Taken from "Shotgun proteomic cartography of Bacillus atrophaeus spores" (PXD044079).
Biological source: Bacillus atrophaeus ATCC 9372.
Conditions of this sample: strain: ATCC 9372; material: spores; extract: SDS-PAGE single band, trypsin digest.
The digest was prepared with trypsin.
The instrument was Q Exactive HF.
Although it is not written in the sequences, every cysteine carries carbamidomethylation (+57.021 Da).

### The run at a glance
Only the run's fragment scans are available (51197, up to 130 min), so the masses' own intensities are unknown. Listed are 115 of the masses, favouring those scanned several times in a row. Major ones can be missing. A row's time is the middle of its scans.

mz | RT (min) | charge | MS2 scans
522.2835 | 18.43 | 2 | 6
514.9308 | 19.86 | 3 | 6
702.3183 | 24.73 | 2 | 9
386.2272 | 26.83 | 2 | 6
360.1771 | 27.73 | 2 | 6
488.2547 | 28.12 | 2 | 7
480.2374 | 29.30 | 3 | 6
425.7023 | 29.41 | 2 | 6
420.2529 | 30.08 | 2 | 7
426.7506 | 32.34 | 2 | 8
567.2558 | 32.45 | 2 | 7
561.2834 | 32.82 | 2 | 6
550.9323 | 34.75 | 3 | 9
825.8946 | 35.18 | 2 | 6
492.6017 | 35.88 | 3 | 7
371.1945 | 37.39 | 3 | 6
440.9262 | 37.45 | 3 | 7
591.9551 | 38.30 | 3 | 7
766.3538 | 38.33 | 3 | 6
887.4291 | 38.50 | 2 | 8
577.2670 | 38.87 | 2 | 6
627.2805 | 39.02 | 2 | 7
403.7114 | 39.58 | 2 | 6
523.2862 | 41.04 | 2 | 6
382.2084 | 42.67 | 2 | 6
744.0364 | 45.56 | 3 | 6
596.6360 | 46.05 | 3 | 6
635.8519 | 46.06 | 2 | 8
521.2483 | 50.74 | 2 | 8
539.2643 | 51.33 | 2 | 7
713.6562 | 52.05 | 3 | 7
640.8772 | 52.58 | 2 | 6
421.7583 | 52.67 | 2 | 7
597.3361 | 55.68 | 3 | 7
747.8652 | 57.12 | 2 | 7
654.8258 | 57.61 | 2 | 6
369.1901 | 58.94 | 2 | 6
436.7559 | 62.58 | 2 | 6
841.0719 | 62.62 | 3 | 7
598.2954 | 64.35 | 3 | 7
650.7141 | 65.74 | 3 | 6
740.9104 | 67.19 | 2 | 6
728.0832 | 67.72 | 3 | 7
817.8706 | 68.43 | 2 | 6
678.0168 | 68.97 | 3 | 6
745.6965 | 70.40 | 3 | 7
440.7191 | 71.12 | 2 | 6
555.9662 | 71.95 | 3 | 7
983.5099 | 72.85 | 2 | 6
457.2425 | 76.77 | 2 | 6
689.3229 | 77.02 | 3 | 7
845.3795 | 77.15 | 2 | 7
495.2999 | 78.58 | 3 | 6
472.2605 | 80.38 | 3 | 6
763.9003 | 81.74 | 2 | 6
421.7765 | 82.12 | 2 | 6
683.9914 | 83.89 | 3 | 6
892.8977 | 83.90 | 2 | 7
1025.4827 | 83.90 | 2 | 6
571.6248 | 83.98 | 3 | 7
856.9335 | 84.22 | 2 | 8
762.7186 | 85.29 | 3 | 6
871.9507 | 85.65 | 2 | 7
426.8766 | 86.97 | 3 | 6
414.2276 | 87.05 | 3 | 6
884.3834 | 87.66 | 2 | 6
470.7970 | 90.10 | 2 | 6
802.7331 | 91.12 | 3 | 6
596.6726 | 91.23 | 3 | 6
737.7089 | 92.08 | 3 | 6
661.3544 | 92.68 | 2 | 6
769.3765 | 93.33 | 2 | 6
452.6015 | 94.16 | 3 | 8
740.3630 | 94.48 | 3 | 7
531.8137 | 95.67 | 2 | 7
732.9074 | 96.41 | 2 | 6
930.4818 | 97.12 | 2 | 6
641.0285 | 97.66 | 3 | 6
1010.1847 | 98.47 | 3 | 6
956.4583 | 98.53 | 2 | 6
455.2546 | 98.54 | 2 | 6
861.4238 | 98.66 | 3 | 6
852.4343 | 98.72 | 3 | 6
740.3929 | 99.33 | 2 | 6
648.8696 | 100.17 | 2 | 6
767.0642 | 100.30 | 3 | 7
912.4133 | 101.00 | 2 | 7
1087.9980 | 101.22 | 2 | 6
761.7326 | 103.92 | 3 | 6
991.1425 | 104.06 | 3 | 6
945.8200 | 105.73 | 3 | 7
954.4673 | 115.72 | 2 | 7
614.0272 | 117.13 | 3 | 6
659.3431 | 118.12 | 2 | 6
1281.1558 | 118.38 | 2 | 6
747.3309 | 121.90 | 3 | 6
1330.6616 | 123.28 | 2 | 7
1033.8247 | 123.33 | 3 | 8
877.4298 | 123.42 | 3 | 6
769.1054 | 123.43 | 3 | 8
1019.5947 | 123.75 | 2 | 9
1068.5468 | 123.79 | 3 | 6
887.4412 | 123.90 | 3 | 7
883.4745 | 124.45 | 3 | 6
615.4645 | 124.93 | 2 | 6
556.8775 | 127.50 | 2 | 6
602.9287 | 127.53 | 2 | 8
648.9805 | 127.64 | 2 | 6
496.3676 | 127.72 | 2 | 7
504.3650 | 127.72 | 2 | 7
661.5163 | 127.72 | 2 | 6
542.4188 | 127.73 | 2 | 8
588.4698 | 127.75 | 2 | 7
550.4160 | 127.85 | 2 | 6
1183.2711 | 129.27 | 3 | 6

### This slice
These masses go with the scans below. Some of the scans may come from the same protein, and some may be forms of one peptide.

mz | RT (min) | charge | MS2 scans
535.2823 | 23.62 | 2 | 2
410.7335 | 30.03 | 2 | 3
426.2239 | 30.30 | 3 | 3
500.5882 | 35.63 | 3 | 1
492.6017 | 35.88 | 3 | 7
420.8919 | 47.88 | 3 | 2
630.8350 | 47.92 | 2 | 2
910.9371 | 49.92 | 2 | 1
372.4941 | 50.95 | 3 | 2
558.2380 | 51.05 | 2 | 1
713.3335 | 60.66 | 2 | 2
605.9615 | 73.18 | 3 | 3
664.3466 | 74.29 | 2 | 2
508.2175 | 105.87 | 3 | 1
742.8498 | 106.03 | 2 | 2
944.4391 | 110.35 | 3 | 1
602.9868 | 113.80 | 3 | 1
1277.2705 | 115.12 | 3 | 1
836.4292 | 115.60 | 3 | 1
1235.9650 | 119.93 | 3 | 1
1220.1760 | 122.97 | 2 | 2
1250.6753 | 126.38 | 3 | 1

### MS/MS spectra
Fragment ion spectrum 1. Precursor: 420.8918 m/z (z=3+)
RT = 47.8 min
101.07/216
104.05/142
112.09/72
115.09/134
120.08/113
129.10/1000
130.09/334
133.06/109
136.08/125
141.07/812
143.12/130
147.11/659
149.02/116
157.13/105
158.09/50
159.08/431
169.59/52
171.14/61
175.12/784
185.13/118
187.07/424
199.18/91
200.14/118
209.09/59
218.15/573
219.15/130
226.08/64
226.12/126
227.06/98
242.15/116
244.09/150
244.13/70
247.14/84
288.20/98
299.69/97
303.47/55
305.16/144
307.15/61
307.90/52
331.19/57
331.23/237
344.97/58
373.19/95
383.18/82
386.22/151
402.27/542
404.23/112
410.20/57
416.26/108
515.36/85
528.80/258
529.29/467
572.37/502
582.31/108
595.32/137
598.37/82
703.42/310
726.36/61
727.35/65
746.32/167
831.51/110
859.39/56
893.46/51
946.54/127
Peak identities: {"147.11": "y1", "218.15": "y2", "331.23": "y3", "402.27": "y4", "515.36": "y5", "572.37": "y6", "703.42": "y7", "831.51": "y8", "416.26": "y8++", "946.54": "y9", "595.32": "y11++", "187.07": "b2", "746.32": "b7", "859.39": "b8", "129.10": "y1-H2O", "130.09": "y1-NH3", "200.14": "y2-H2O", "528.80": "y10-H2O++", "529.29": "y10-NH3++", "159.08": "a2", "157.13": "int IA-CO", "185.13": "int IA", "242.15": "int GIA", "244.09": "int DQ", "244.13": "int DK", "373.19": "int MGIA", "101.07": "imm. Q", "104.05": "imm. M"}
Best candidate: ADQDKMGIALAK (0.99)
From: Elongation factor G (fusA, A0ABN3ZF15)

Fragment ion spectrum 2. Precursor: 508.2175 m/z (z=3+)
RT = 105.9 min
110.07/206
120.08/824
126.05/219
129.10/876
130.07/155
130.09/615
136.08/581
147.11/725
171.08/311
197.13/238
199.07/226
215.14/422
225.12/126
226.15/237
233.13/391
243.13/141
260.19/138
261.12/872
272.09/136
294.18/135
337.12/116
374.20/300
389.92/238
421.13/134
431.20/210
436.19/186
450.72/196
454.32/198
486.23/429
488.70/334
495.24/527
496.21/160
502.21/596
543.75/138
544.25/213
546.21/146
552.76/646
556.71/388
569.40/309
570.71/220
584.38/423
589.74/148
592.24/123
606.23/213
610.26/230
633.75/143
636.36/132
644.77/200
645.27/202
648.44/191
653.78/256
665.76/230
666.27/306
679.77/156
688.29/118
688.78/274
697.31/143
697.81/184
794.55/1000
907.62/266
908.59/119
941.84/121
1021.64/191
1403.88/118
Peak identities: {"147.11": "y1", "294.18": "y2", "636.36": "y6", "552.76": "y10++", "610.26": "y11++", "653.78": "y12++", "436.19": "y12+++", "697.31": "y13++", "129.10": "y1-H2O", "130.09": "y1-NH3", "543.75": "y10-H2O++", "544.25": "y10-NH3++", "644.77": "y12-H2O++", "645.27": "y12-NH3++", "688.29": "y13-H2O++", "688.78": "y13-NH3++", "199.07": "b2-H2O", "502.21": "precursor-H2O+++", "120.08": "imm. F", "697.81": "y13++ M+1"}
Best candidate: ESSDDAPFSALAFK plus a calcium ion in place of two protons (+37.947 Da), site not determined (0.90)
From: Elongation factor G (fusA, A0ABN3ZF15)

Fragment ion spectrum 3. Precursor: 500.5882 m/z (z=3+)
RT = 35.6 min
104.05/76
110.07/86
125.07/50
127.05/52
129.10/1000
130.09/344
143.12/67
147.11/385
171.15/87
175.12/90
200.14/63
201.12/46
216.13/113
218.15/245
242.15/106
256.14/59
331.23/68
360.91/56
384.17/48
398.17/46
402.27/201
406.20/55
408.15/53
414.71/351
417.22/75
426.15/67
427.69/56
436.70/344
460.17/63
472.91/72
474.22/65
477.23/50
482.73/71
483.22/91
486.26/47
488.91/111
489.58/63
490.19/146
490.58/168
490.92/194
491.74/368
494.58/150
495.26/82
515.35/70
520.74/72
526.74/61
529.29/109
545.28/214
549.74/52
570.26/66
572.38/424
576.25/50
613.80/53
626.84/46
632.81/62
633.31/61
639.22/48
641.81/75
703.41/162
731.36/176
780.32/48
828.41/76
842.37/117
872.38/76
Compared with scan 1, this peptide measures about 239.09 Da heavier. The peaks in common include scan 1's y1, y2, y3, y4, y5, y6 and y7. Shifted by that mass: that scan's b2 to 426.15 (b4 here).
Peak identities: {"147.11": "y1", "218.15": "y2", "331.23": "y3", "402.27": "y4", "515.35": "y5", "572.38": "y6", "703.41": "y7", "216.13": "b2", "426.15": "b4", "549.74": "b10++", "641.81": "b12++", "129.10": "y1-H2O", "130.09": "y1-NH3", "200.14": "y2-H2O", "201.12": "y2-NH3", "529.29": "y10-NH3++", "408.15": "b4-H2O", "780.32": "b7-NH3", "576.25": "b11-H2O++", "494.58": "precursor-H2O+++", "242.15": "int GIA", "104.05": "imm. M"}
Best candidate: SKADQDKMGIALAK plus an aluminium ion in place of three protons (+23.958 Da), site not determined (0.90)
From: Elongation factor G (fusA, A0ABN3ZF15)

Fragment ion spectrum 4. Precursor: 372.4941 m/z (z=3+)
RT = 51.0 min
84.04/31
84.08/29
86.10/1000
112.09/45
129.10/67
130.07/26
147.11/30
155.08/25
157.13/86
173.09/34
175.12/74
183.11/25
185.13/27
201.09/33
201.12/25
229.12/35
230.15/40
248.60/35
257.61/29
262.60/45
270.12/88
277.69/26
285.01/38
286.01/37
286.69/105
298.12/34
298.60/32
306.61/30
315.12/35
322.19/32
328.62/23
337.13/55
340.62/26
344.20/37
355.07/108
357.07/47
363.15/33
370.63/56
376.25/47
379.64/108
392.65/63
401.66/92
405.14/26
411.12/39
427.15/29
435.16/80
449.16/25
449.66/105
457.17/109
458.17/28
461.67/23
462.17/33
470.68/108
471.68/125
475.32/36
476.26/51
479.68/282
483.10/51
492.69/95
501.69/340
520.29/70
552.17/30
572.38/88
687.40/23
Peak identities: {"175.12": "y1", "322.19": "y2", "520.29": "y4", "337.13": "y5++", "401.66": "y6++", "501.69": "y8++", "185.13": "b2", "328.62": "y5-NH3++", "392.65": "y6-H2O++", "457.17": "y7-H2O++", "492.69": "y8-H2O++", "157.13": "a2", "173.09": "int AE-CO", "201.09": "int AE", "483.10": "int AEED(ca)", "84.04": "imm. E-H2O", "86.10": "imm. L/I", "112.09": "imm. R-NH3"}
Best candidate: LAEEDPTFR, carrying a calcium ion in place of two protons (+37.947 Da) at an undetermined site (0.90)
From: Elongation factor G (fusA, A0ABN3ZF15)

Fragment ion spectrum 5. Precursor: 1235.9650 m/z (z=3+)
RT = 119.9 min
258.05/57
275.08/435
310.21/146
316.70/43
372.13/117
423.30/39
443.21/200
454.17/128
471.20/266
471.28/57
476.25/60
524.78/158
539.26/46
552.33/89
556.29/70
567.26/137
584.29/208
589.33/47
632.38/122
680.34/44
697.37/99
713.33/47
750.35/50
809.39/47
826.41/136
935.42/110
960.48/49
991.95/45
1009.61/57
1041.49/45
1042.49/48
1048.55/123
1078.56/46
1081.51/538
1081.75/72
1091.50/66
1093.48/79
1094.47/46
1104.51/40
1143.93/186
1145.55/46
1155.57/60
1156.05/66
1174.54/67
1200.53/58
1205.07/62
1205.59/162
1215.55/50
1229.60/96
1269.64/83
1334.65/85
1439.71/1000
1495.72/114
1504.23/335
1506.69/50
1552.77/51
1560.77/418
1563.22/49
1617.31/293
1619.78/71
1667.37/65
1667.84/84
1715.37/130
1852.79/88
Peak identities: {"632.38": "y5", "316.70": "y5++", "1048.55": "y9", "524.78": "y9++", "935.42": "y16++", "991.95": "y17++", "1041.49": "y18++", "1155.57": "y20++", "1205.07": "y21++", "1334.65": "y23++", "1439.71": "y25++", "1504.23": "y26++", "1560.77": "y27++", "1617.31": "y28++", "1715.37": "y30++", "1143.93": "y30+++", "275.08": "b2", "372.13": "b3", "471.20": "b4", "584.29": "b5", "697.37": "b6", "826.41": "b7", "1145.55": "y10-H2O", "1852.79": "y16-NH3", "1495.72": "y26-NH3++", "258.05": "b2-NH3", "454.17": "b4-NH3", "567.26": "b5-NH3", "680.34": "b6-NH3", "809.39": "b7-NH3", "443.21": "a4", "556.29": "a5", "1229.60": "precursor-NH3+++", "310.21": "int PVL", "423.30": "int PVLL", "552.33": "int PVLLE"}
Best candidate: CNPVLLEPIMKVEVVIPEEYMGDIMGDITSRR at M+2 (0.90)
From: Elongation factor G (fusA, A0ABN3ZF15)

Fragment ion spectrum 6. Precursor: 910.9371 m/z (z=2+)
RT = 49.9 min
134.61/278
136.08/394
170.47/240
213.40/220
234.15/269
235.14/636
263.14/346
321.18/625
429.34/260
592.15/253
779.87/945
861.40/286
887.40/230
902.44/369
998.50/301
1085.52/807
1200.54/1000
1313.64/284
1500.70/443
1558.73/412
Peak identities: {"234.15": "y2", "321.18": "y3", "998.50": "y9", "1085.52": "y10", "1200.54": "y11", "1313.64": "y12", "1558.73": "y15", "779.87": "y15++", "861.40": "y16++", "263.14": "b2", "1500.70": "b14", "235.14": "a2", "136.08": "imm. Y"}
Best candidate: VYSGTLDSGSYVRN(deam)SSK (0.95)
From: Elongation factor G (fusA, A0ABN3ZF15)

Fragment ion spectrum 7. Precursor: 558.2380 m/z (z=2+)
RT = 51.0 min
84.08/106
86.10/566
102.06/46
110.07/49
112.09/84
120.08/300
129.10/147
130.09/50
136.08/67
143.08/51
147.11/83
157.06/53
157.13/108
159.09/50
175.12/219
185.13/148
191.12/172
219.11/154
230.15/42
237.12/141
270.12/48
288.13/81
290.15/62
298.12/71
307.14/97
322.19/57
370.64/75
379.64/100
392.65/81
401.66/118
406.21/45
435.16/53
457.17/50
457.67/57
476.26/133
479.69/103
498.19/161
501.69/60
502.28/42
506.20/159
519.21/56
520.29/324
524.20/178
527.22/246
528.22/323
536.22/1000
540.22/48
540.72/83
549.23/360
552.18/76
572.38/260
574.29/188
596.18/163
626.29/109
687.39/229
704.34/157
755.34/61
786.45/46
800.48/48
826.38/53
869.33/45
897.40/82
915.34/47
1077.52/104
The same neutral mass as scan 4, at another charge and at about the same time. A modification may sit on another residue here, which would move the fragments between the two sites. Shared peaks include that scan's b2, y1, y2, y4, y6++ and y8++.
Peak identities: {"175.12": "y1", "322.19": "y2", "520.29": "y4", "401.66": "y6++", "501.69": "y8++", "185.13": "b2", "596.18": "b5", "406.21": "y3-NH3", "502.28": "y4-H2O", "392.65": "y6-H2O++", "457.17": "y7-H2O++", "157.13": "a2", "549.23": "precursor-H2O++", "86.10": "imm. L/I", "102.06": "imm. E", "112.09": "imm. R-NH3", "120.08": "imm. F", "457.67": "y7-H2O++ M+1"}
Best candidate: LAEEDPTFR with a calcium ion in place of two protons (+37.947 Da); the site is not settled (0.90)
From: Elongation factor G (fusA, A0ABN3ZF15)

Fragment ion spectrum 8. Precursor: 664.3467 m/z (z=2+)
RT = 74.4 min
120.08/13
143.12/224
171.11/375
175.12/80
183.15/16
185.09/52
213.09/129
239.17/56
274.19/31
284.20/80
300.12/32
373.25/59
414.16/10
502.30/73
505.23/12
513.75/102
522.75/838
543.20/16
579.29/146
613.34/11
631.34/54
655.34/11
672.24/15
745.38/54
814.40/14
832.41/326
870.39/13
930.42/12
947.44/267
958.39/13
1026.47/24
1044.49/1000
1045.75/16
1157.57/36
Peak identities: {"175.12": "y1", "274.19": "y2", "373.25": "y3", "502.30": "y4", "631.34": "y5", "745.38": "y6", "832.41": "y7", "947.44": "y8", "1044.49": "y9", "522.75": "y9++", "1157.57": "y10", "579.29": "y10++", "171.11": "b2", "284.20": "b3", "930.42": "y8-NH3", "513.75": "y9-H2O++", "143.12": "a2", "655.34": "precursor-H2O++", "185.09": "int PD-CO", "213.09": "int PD", "300.12": "int PDS", "414.16": "int PDSN", "543.20": "int PDSNE"}
Best candidate: GILPDSNEEVVR (0.99)
From: Elongation factor G (fusA, A0ABN3ZF15)

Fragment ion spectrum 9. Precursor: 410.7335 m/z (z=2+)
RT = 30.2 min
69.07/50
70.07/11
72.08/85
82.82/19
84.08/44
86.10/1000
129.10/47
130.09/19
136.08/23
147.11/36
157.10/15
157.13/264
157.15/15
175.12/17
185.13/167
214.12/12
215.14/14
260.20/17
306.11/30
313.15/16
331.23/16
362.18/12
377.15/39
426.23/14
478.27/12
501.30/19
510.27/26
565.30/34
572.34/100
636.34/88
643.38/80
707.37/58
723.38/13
Peak identities: {"147.11": "y1", "260.20": "y2", "331.23": "y3", "478.27": "y4", "565.30": "y5", "636.34": "y6", "707.37": "y7", "185.13": "b2", "129.10": "y1-H2O", "130.09": "y1-NH3", "501.30": "y5-CH4SO", "572.34": "y6-CH4SO", "643.38": "y7-CH4SO", "426.23": "b5-CH4SO", "157.13": "a2", "306.11": "int ASM(ox)", "377.15": "int AASM(ox)", "84.08": "imm. K-NH3", "86.10": "imm. L/I"}
Best candidate: IAASM(ox)ALK (0.99)
From: Elongation factor G (fusA, A0ABN3ZF15)

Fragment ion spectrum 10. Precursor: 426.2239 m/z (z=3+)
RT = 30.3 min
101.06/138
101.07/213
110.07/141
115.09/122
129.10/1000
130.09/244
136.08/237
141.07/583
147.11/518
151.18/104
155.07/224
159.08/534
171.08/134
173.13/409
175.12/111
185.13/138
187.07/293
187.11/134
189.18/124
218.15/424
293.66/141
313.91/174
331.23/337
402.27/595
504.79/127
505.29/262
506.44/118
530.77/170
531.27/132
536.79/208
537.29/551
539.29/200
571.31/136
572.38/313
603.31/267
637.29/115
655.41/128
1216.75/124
Relative to scan 1, this peptide measures about 16.00 Da heavier. The peaks in common include scan 1's b2, y1, y2, y3, y4 and y6. Shifted by that mass, divided by the ion's charge: that scan's y11++ to 603.31.
Peak identities: {"147.11": "y1", "218.15": "y2", "331.23": "y3", "402.27": "y4", "572.38": "y6", "603.31": "y11++", "187.07": "b2", "129.10": "y1-H2O", "130.09": "y1-NH3", "655.41": "y7-CH4SO", "536.79": "y10-H2O++", "537.29": "y10-NH3++", "571.31": "y11-CH4SO++", "159.08": "a2", "185.13": "int IA", "101.07": "imm. Q"}
Best candidate: ADQDKM(ox)GIALAK (0.99)
From: Elongation factor G (fusA, A0ABN3ZF15)

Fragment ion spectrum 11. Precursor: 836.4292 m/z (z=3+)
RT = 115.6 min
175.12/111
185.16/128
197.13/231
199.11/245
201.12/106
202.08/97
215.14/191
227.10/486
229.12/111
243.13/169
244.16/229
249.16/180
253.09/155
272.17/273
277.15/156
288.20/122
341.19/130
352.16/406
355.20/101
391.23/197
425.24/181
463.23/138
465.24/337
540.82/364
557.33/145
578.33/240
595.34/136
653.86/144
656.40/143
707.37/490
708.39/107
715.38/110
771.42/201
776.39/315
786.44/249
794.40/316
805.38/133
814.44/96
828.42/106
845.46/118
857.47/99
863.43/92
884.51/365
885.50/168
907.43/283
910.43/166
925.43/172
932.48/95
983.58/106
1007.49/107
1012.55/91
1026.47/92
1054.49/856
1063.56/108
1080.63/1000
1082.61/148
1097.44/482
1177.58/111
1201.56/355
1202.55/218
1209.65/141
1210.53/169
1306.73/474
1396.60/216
Peak identities: {"244.16": "y2", "557.33": "y5", "656.40": "y6", "771.42": "y7", "884.51": "y8", "983.58": "y9", "1080.63": "y10", "540.82": "y10++", "1209.65": "y11", "1306.73": "y12", "653.86": "y12++", "253.09": "b2", "352.16": "b3", "465.24": "b4", "578.33": "b5", "707.37": "b6", "794.40": "b7", "925.43": "b8", "463.23": "b8++", "1054.49": "b9", "1201.56": "b10", "355.20": "y3-H2O", "776.39": "b7-H2O", "907.43": "b8-H2O", "197.13": "int PV", "199.11": "int PE-CO", "215.14": "int LE-CO", "227.10": "int PE", "243.13": "int LE", "425.24": "int PVID", "595.34": "int PVIDVA"}
Best candidate: DHVILESMEFPEPVIDVAIEPK (0.99)
From: Elongation factor G (fusA, A0ABN3ZF15)

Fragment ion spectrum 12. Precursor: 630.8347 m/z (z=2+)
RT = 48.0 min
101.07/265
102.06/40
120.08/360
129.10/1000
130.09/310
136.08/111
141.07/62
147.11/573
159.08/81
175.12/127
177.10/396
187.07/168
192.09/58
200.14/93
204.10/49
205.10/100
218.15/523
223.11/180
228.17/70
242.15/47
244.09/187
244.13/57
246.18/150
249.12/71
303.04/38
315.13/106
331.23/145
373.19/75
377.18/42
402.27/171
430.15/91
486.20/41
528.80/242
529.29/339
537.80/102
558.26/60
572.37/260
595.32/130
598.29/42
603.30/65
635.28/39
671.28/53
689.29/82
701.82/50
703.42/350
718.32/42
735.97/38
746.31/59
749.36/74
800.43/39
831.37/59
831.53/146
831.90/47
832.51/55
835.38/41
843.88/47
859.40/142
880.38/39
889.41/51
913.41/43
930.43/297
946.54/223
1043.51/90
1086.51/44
Same neutral mass as scan 1, in a different charge state and at about the same time. The peaks in common include scan 1's y1, y2, y3, y4, y6, y7, y9 and y11++.
Peak identities: {"147.11": "y1", "218.15": "y2", "331.23": "y3", "402.27": "y4", "572.37": "y6", "703.42": "y7", "946.54": "y9", "537.80": "y10++", "595.32": "y11++", "187.07": "b2", "315.13": "b3", "430.15": "b4", "558.26": "b5", "689.29": "b6", "746.31": "b7", "859.40": "b8", "930.43": "b9", "1043.51": "b10", "129.10": "y1-H2O", "130.09": "y1-NH3", "200.14": "y2-H2O", "528.80": "y10-H2O++", "529.29": "y10-NH3++", "671.28": "b6-H2O", "913.41": "b9-NH3", "159.08": "a2", "242.15": "int GIA", "244.09": "int DQ", "244.13": "int DK", "373.19": "int MGIA", "101.07": "imm. Q"}
Best candidate: ADQDKMGIALAK (0.99)
From: Elongation factor G (fusA, A0ABN3ZF15)

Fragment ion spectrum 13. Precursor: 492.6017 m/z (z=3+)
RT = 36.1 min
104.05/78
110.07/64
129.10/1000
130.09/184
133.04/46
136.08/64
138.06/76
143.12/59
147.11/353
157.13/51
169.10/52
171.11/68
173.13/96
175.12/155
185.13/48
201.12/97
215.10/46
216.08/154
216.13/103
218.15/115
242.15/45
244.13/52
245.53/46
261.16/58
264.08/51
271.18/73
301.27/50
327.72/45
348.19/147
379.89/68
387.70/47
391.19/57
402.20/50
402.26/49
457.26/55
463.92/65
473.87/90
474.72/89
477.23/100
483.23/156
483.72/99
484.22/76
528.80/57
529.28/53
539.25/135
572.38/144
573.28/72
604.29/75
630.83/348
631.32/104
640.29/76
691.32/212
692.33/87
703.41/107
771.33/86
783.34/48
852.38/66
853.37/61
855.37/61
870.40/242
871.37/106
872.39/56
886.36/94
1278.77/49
Compared with scan 3, the neutral mass is about 23.96 Da lighter. Recurring here: scan 3's b2, y1, y2, y4, y6 and y7. Shifted by that mass: that scan's b4 to 402.20.
Peak identities: {"147.11": "y1", "218.15": "y2", "402.26": "y4", "572.38": "y6", "703.41": "y7", "630.83": "y12++", "216.13": "b2", "402.20": "b4", "573.28": "b11++", "129.10": "y1-H2O", "130.09": "y1-NH3", "201.12": "y2-NH3", "528.80": "y10-H2O++", "529.28": "y10-NH3++", "242.15": "int GIA", "104.05": "imm. M"}
Best candidate: SKADQDKMGIALAK (0.99)
From: Elongation factor G (fusA, A0ABN3ZF15)

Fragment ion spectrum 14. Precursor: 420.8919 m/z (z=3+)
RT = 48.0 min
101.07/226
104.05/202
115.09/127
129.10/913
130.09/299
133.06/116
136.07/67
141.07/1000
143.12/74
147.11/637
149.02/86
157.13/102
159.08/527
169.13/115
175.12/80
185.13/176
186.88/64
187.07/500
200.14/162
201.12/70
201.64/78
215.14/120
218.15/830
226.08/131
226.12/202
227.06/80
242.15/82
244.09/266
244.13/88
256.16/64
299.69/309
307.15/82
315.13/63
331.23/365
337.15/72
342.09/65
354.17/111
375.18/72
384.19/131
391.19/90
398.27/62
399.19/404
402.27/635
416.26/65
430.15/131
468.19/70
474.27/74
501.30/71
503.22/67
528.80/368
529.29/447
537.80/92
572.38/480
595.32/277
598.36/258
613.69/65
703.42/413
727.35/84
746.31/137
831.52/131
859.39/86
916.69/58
The same precursor as scan 1 and at about the same time. Recurring here: that scan's y2, y3, y4, y6, y7, y8, y8++ and y11++.
Peak identities: {"147.11": "y1", "218.15": "y2", "331.23": "y3", "402.27": "y4", "201.64": "y4++", "572.38": "y6", "703.42": "y7", "831.52": "y8", "416.26": "y8++", "537.80": "y10++", "595.32": "y11++", "187.07": "b2", "315.13": "b3", "430.15": "b4", "746.31": "b7", "859.39": "b8", "129.10": "y1-H2O", "130.09": "y1-NH3", "200.14": "y2-H2O", "201.12": "y2-NH3", "528.80": "y10-H2O++", "529.29": "y10-NH3++", "159.08": "a2", "157.13": "int IA-CO", "185.13": "int IA", "242.15": "int GIA", "244.09": "int DQ", "244.13": "int DK", "256.16": "int ALA", "101.07": "imm. Q", "104.05": "imm. M"}
Best candidate: ADQDKMGIALAK (0.99)
From: Elongation factor G (fusA, A0ABN3ZF15)

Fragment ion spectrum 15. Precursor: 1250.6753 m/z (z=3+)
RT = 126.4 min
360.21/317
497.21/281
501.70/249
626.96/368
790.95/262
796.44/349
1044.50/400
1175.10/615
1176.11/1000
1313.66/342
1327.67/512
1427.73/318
Peak identities: {"1044.50": "y9", "1327.67": "y12", "1175.10": "y22++", "796.44": "b8"}
Best candidate: GVQLVLDAVLDYLPAPTDVEAIKGILPDSNEEVVR at M+2 (0.60)
From: Elongation factor G (fusA, A0ABN3ZF15), if the peptide is right

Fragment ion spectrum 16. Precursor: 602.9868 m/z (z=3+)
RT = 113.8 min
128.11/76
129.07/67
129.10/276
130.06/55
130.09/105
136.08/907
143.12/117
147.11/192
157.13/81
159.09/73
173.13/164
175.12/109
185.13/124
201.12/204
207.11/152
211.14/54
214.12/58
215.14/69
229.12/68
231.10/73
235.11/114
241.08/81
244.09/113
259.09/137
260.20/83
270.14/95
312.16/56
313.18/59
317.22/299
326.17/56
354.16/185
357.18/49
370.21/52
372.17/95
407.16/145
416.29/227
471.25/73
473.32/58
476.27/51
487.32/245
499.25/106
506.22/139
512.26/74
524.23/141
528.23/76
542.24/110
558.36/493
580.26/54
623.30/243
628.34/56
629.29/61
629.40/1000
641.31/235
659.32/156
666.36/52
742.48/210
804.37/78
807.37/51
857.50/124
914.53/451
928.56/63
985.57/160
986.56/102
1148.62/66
Peak identities: {"147.11": "y1", "260.20": "y2", "317.22": "y3", "416.29": "y4", "487.32": "y5", "558.36": "y6", "629.40": "y7", "742.48": "y8", "857.50": "y9", "914.53": "y10", "985.57": "y11", "1148.62": "y12", "259.09": "b2", "372.17": "b3", "659.32": "b6", "129.10": "y1-H2O", "130.09": "y1-NH3", "666.36": "y14-NH3++", "241.08": "b2-H2O", "354.16": "b3-H2O", "542.24": "b5-H2O", "641.31": "b6-H2O", "804.37": "b7-H2O", "231.10": "a2", "129.07": "int AG", "157.13": "int IA-CO", "173.13": "int IS-CO", "185.13": "int IA", "201.12": "int IS", "207.11": "int YA-CO", "214.12": "int AAA", "229.12": "int DI", "235.11": "int YA", "244.09": "int AGD", "313.18": "int AAAV", "357.18": "int AGDI", "407.16": "int YAGD", "136.08": "imm. Y"}
Best candidate: EEISTVYAGDIAAAVGLK (0.99)
From: Elongation factor G (fusA, A0ABN3ZF15)

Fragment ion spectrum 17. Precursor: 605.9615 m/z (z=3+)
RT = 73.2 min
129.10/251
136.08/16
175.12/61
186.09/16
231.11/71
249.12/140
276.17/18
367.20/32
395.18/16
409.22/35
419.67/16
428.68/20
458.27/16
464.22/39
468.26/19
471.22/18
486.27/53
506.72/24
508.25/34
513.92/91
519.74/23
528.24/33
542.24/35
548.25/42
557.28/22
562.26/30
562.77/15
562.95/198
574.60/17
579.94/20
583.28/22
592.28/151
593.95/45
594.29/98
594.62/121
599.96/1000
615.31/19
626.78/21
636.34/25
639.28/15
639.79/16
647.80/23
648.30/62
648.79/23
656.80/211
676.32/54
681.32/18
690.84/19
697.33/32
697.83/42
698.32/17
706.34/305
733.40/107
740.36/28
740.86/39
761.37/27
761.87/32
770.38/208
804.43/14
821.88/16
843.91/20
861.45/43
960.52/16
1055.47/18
Peak identities: {"175.12": "y1", "409.22": "y3", "636.34": "y5", "733.40": "y6", "367.20": "y6++", "804.43": "y7", "861.45": "y8", "960.52": "y9", "656.80": "y12++", "706.34": "y13++", "471.22": "y13+++", "770.38": "y14++", "513.92": "y14+++", "843.91": "y15++", "562.95": "y15+++", "428.68": "b7++", "506.72": "b9++", "542.24": "b10++", "647.80": "y12-H2O++", "648.30": "y12-NH3++", "697.33": "y13-H2O++", "697.83": "y13-NH3++", "761.37": "y14-H2O++", "761.87": "y14-NH3++", "486.27": "b4-H2O", "419.67": "b7-H2O++", "249.12": "a2", "599.96": "precursor-H2O+++", "276.17": "int FK", "136.08": "imm. Y"}
Best candidate: EFKVEANVGAPQVAYR + a calcium ion in place of two protons (+37.947 Da) (site open) (0.90)
From: Elongation factor G (fusA, A0ABN3ZF15)

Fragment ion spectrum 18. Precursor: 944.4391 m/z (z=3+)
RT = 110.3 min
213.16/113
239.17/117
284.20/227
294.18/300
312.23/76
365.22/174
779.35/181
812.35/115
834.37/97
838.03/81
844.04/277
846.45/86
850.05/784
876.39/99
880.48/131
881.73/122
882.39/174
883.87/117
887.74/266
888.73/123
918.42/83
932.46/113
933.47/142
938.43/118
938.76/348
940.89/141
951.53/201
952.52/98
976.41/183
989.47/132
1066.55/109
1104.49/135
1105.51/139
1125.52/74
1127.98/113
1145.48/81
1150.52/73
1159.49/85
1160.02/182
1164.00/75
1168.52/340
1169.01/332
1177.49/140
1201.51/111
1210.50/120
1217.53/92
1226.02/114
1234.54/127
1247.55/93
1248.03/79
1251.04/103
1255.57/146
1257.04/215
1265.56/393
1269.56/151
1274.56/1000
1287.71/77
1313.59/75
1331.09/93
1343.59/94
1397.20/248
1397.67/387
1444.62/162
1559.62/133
Peak identities: {"294.18": "y2", "365.22": "y3", "880.48": "y8", "951.53": "y9", "1104.49": "y10", "1168.52": "y21++", "1226.02": "y22++", "1274.56": "y23++", "1331.09": "y24++", "284.20": "b3", "940.89": "b17++", "976.41": "b18++", "1177.49": "b22++", "1269.56": "b24++", "1201.51": "y11-H2O", "1159.49": "y21-H2O++", "1160.02": "y21-NH3++", "1217.53": "y22-NH3++", "1265.56": "y23-H2O++", "1169.01": "b22-NH3++", "938.43": "precursor-H2O+++", "938.76": "precursor-NH3+++", "1105.51": "y10 M+1"}
Best candidate: GILPDSNEEVVRESSDDAPFSALAFK with a calcium ion in place of two protons (+37.947 Da) (unlocalised) (0.40)
From: Elongation factor G (fusA, A0ABN3ZF15), if the peptide is right

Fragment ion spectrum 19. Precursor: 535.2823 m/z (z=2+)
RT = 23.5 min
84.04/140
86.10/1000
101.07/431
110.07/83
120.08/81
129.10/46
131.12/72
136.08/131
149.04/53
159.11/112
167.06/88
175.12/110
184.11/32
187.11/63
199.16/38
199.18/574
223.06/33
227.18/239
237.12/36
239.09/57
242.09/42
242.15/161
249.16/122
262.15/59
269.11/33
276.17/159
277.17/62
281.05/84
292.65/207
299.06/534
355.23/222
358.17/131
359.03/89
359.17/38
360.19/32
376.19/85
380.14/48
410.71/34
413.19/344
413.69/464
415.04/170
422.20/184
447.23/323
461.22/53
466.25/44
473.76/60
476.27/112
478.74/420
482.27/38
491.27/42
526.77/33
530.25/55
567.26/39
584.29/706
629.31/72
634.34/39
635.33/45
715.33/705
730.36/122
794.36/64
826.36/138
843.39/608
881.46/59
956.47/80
Peak identities: {"175.12": "y1", "262.15": "y2", "376.19": "y3", "447.23": "y4", "584.29": "y5", "292.65": "y5++", "715.33": "y6", "358.17": "y6++", "843.39": "y7", "422.20": "y7++", "956.47": "y8", "478.74": "y8++", "227.18": "b2", "355.23": "b3", "359.17": "y3-NH3", "567.26": "y5-NH3", "826.36": "y7-NH3", "413.19": "y7-H2O++", "413.69": "y7-NH3++", "199.18": "a2", "242.15": "int LQ", "269.11": "int MH", "84.04": "imm. Q-NH3", "86.10": "imm. L/I", "101.07": "imm. Q", "110.07": "imm. H"}
Best candidate: ILQMHANSR (0.99)
From: Elongation factor G (fusA, A0ABN3ZF15)

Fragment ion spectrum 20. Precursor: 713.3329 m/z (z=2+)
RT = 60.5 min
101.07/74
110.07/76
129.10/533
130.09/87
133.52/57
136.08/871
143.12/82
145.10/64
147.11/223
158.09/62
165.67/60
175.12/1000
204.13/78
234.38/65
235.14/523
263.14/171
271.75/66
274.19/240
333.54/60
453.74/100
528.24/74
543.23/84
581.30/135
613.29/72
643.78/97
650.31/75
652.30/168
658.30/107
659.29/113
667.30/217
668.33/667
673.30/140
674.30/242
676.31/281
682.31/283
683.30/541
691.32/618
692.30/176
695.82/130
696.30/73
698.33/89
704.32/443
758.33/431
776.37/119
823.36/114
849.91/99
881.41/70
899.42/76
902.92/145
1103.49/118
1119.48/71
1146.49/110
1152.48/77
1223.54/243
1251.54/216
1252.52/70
Peak identities: {"175.12": "y1", "274.19": "y2", "581.30": "y5", "668.33": "y6", "263.14": "b2", "758.33": "b7", "1152.48": "b11", "1251.54": "b12", "158.09": "y1-NH3", "1146.49": "y11-NH3", "235.14": "a2", "704.32": "precursor-H2O++", "136.08": "imm. Y"}
Best candidate: VYSGTLDSGSYVR with a sodium ion in place of a proton (+21.982 Da); the site is not settled (0.30)
From: Elongation factor G (fusA, A0ABN3ZF15), if the peptide is right

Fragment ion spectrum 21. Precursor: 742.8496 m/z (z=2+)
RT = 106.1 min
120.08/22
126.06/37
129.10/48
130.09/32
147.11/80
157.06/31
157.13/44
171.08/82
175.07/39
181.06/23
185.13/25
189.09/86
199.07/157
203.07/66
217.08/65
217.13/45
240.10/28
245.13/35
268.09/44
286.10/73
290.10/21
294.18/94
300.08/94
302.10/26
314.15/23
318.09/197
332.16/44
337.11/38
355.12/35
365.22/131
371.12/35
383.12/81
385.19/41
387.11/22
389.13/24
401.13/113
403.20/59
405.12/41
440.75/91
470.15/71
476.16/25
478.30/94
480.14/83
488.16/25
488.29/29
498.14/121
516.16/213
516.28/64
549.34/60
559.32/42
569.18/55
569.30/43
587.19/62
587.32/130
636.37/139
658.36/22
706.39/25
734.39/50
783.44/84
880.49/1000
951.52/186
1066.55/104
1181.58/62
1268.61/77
Against scan 2, the neutral mass is about 37.95 Da lighter. Shared peaks include that scan's y1, y2 and y6.
Peak identities: {"147.11": "y1", "294.18": "y2", "365.22": "y3", "478.30": "y4", "549.34": "y5", "636.37": "y6", "783.44": "y7", "880.49": "y8", "440.75": "y8++", "951.52": "y9", "1066.55": "y10", "1181.58": "y11", "1268.61": "y12", "217.08": "b2", "129.10": "y1-H2O", "130.09": "y1-NH3", "199.07": "b2-H2O", "286.10": "b3-H2O", "401.13": "b4-H2O", "516.16": "b5-H2O", "587.19": "b6-H2O", "189.09": "a2", "157.06": "int SS-H2O", "157.13": "int AL-CO", "175.07": "int SS", "185.13": "int AL", "203.07": "int SD", "217.13": "int PF-CO", "245.13": "int PF", "290.10": "int SSD", "300.08": "int SDD-H2O", "302.10": "int DDA", "314.15": "int PFS-H2O", "318.09": "int SDD", "332.16": "int PFS", "389.13": "int SDDA", "403.20": "int APFS", "405.12": "int SSDD", "516.28": "int PFSAL", "587.32": "int PFSALA", "120.08": "imm. F"}
Best candidate: ESSDDAPFSALAFK (0.99)
From: Elongation factor G (fusA, A0ABN3ZF15)

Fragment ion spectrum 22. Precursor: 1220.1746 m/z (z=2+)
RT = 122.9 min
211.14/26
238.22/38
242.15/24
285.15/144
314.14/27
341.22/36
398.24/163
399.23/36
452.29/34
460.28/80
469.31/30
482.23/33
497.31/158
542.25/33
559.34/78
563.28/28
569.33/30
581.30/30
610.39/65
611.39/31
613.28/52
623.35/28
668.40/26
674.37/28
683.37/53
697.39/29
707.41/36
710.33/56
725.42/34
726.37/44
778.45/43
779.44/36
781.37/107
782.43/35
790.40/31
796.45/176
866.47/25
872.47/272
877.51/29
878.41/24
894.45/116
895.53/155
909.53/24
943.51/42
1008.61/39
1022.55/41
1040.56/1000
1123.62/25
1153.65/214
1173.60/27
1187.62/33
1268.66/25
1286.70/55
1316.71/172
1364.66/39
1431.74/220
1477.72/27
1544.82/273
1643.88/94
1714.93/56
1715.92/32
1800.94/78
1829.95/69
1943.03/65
Peak identities: {"460.28": "y4", "559.34": "y5", "674.37": "y6", "872.47": "y8", "943.51": "y9", "1040.56": "y10", "1153.65": "y11", "1316.71": "y12", "1431.74": "y13", "1544.82": "y14", "1643.88": "y15", "1714.93": "y16", "1829.95": "y17", "1943.03": "y18", "285.15": "b3", "398.24": "b4", "497.31": "b5", "610.39": "b6", "725.42": "b7", "796.45": "b8", "895.53": "b9", "1008.61": "b10", "1123.62": "b11", "1286.70": "b12", "1022.55": "y10-H2O", "707.41": "b7-H2O", "778.45": "b8-H2O", "877.51": "b9-H2O", "469.31": "a5", "211.14": "int LP", "242.15": "int QL", "314.14": "int PTD", "341.22": "int VQL", "482.23": "int PAPTD", "542.25": "int PTDVE"}
Best candidate: GVQLVLDAVLDYLPAPTDVEAIK (0.99)
From: Elongation factor G (fusA, A0ABN3ZF15)

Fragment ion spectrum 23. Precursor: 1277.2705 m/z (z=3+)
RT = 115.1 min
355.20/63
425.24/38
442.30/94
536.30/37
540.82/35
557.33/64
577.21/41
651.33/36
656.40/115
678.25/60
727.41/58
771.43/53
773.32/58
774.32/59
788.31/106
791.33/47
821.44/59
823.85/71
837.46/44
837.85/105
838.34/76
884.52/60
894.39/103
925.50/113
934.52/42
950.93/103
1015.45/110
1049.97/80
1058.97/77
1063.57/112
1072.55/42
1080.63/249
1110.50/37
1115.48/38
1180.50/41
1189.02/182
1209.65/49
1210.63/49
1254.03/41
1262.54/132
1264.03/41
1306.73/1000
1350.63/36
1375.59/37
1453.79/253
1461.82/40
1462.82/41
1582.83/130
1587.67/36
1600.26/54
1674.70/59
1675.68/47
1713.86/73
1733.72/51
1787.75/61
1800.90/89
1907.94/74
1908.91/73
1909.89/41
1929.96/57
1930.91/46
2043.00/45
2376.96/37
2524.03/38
Compared with scan 11, the neutral mass is about 1322.52 Da heavier. The peaks in common include scan 11's y5, y6, y7, y8, y10, y10++, y11 and y12. Moved by the same mass: that scan's b3 to 1674.70 (b15 here), b4 to 1787.75 (b16 here).
Peak identities: {"557.33": "y5", "656.40": "y6", "771.43": "y7", "884.52": "y8", "1080.63": "y10", "540.82": "y10++", "1209.65": "y11", "1306.73": "y12", "1453.79": "y13", "727.41": "y13++", "1582.83": "y14", "1713.86": "y15", "1800.90": "y16", "1929.96": "y17", "2043.00": "y18", "577.21": "b6", "678.25": "b7", "791.33": "b8", "788.31": "b14++", "1674.70": "b15", "837.85": "b15++", "1787.75": "b16", "894.39": "b16++", "950.93": "b17++", "1015.45": "b18++", "1058.97": "b19++", "1189.02": "b21++", "1262.54": "b22++", "1375.59": "b24++", "355.20": "y3-H2O", "773.32": "b8-H2O", "1049.97": "b19-H2O++", "1115.48": "b20-H2O++", "1180.50": "b21-NH3++", "1254.03": "b22-NH3++", "425.24": "int PVID", "536.30": "int PEPVI", "651.33": "int PEPVID"}
Best candidate: DTSTGDTLCDEKDHVILESMEFPEPVIDVAIEPK (0.99)
From: Elongation factor G (fusA, A0ABN3ZF15)

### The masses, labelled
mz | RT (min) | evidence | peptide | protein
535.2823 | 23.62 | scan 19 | ILQMHANSR | fusA
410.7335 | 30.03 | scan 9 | IAASM(ox)ALK | fusA
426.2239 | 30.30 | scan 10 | ADQDKM(ox)GIALAK | fusA
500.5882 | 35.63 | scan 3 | SKADQDKMGIALAK with an aluminium ion in place of three protons (+23.958 Da) (unlocalised) | fusA
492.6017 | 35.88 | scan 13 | SKADQDKMGIALAK | fusA
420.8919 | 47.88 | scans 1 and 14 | ADQDKMGIALAK | fusA
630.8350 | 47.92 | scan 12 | ADQDKMGIALAK | fusA
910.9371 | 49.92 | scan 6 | VYSGTLDSGSYVRN(deam)SSK | fusA
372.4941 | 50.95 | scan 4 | LAEEDPTFR and a calcium ion in place of two protons (+37.947 Da), position not fixed by the fragments | fusA
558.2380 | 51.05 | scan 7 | LAEEDPTFR plus a calcium ion in place of two protons (+37.947 Da), site not determined | fusA
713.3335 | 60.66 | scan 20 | VYSGTLDSGSYVR + a sodium ion in place of a proton (+21.982 Da) (site open) (only a guess) | fusA, if the peptide is right
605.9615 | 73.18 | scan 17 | EFKVEANVGAPQVAYR and a calcium ion in place of two protons (+37.947 Da), position not fixed by the fragments | fusA
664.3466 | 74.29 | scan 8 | GILPDSNEEVVR | fusA
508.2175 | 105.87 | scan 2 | ESSDDAPFSALAFK with a calcium ion in place of two protons (+37.947 Da); the site is not settled | fusA
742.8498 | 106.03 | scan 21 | ESSDDAPFSALAFK | fusA
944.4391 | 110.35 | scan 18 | GILPDSNEEVVRESSDDAPFSALAFK plus a calcium ion in place of two protons (+37.947 Da), site not determined (only a guess) | fusA, if the peptide is right
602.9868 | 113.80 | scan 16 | EEISTVYAGDIAAAVGLK | fusA
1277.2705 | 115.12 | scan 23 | DTSTGDTLCDEKDHVILESMEFPEPVIDVAIEPK | fusA
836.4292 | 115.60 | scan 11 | DHVILESMEFPEPVIDVAIEPK | fusA
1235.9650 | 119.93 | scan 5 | CNPVLLEPIMKVEVVIPEEYMGDIMGDITSRR at M+2 | fusA
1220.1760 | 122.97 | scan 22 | GVQLVLDAVLDYLPAPTDVEAIK | fusA
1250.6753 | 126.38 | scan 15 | GVQLVLDAVLDYLPAPTDVEAIKGILPDSNEEVVR at M+2 (uncertain) | fusA, if the peptide is right

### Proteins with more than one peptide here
- Scans 1, 2, 3, 4, 5, 6, 7, 8, 9, 10, 11, 12, 13, 14, 16, 17, 19, 21, 22 and 23: 14 peptides of Elongation factor G (fusA, A0ABN3ZF15). These scans cover residues 266-314, 329-345, 354-437, 467-482, 582-589 and 595-626 of its 692 residues. Scans 15, 18 and 20 may belong here too.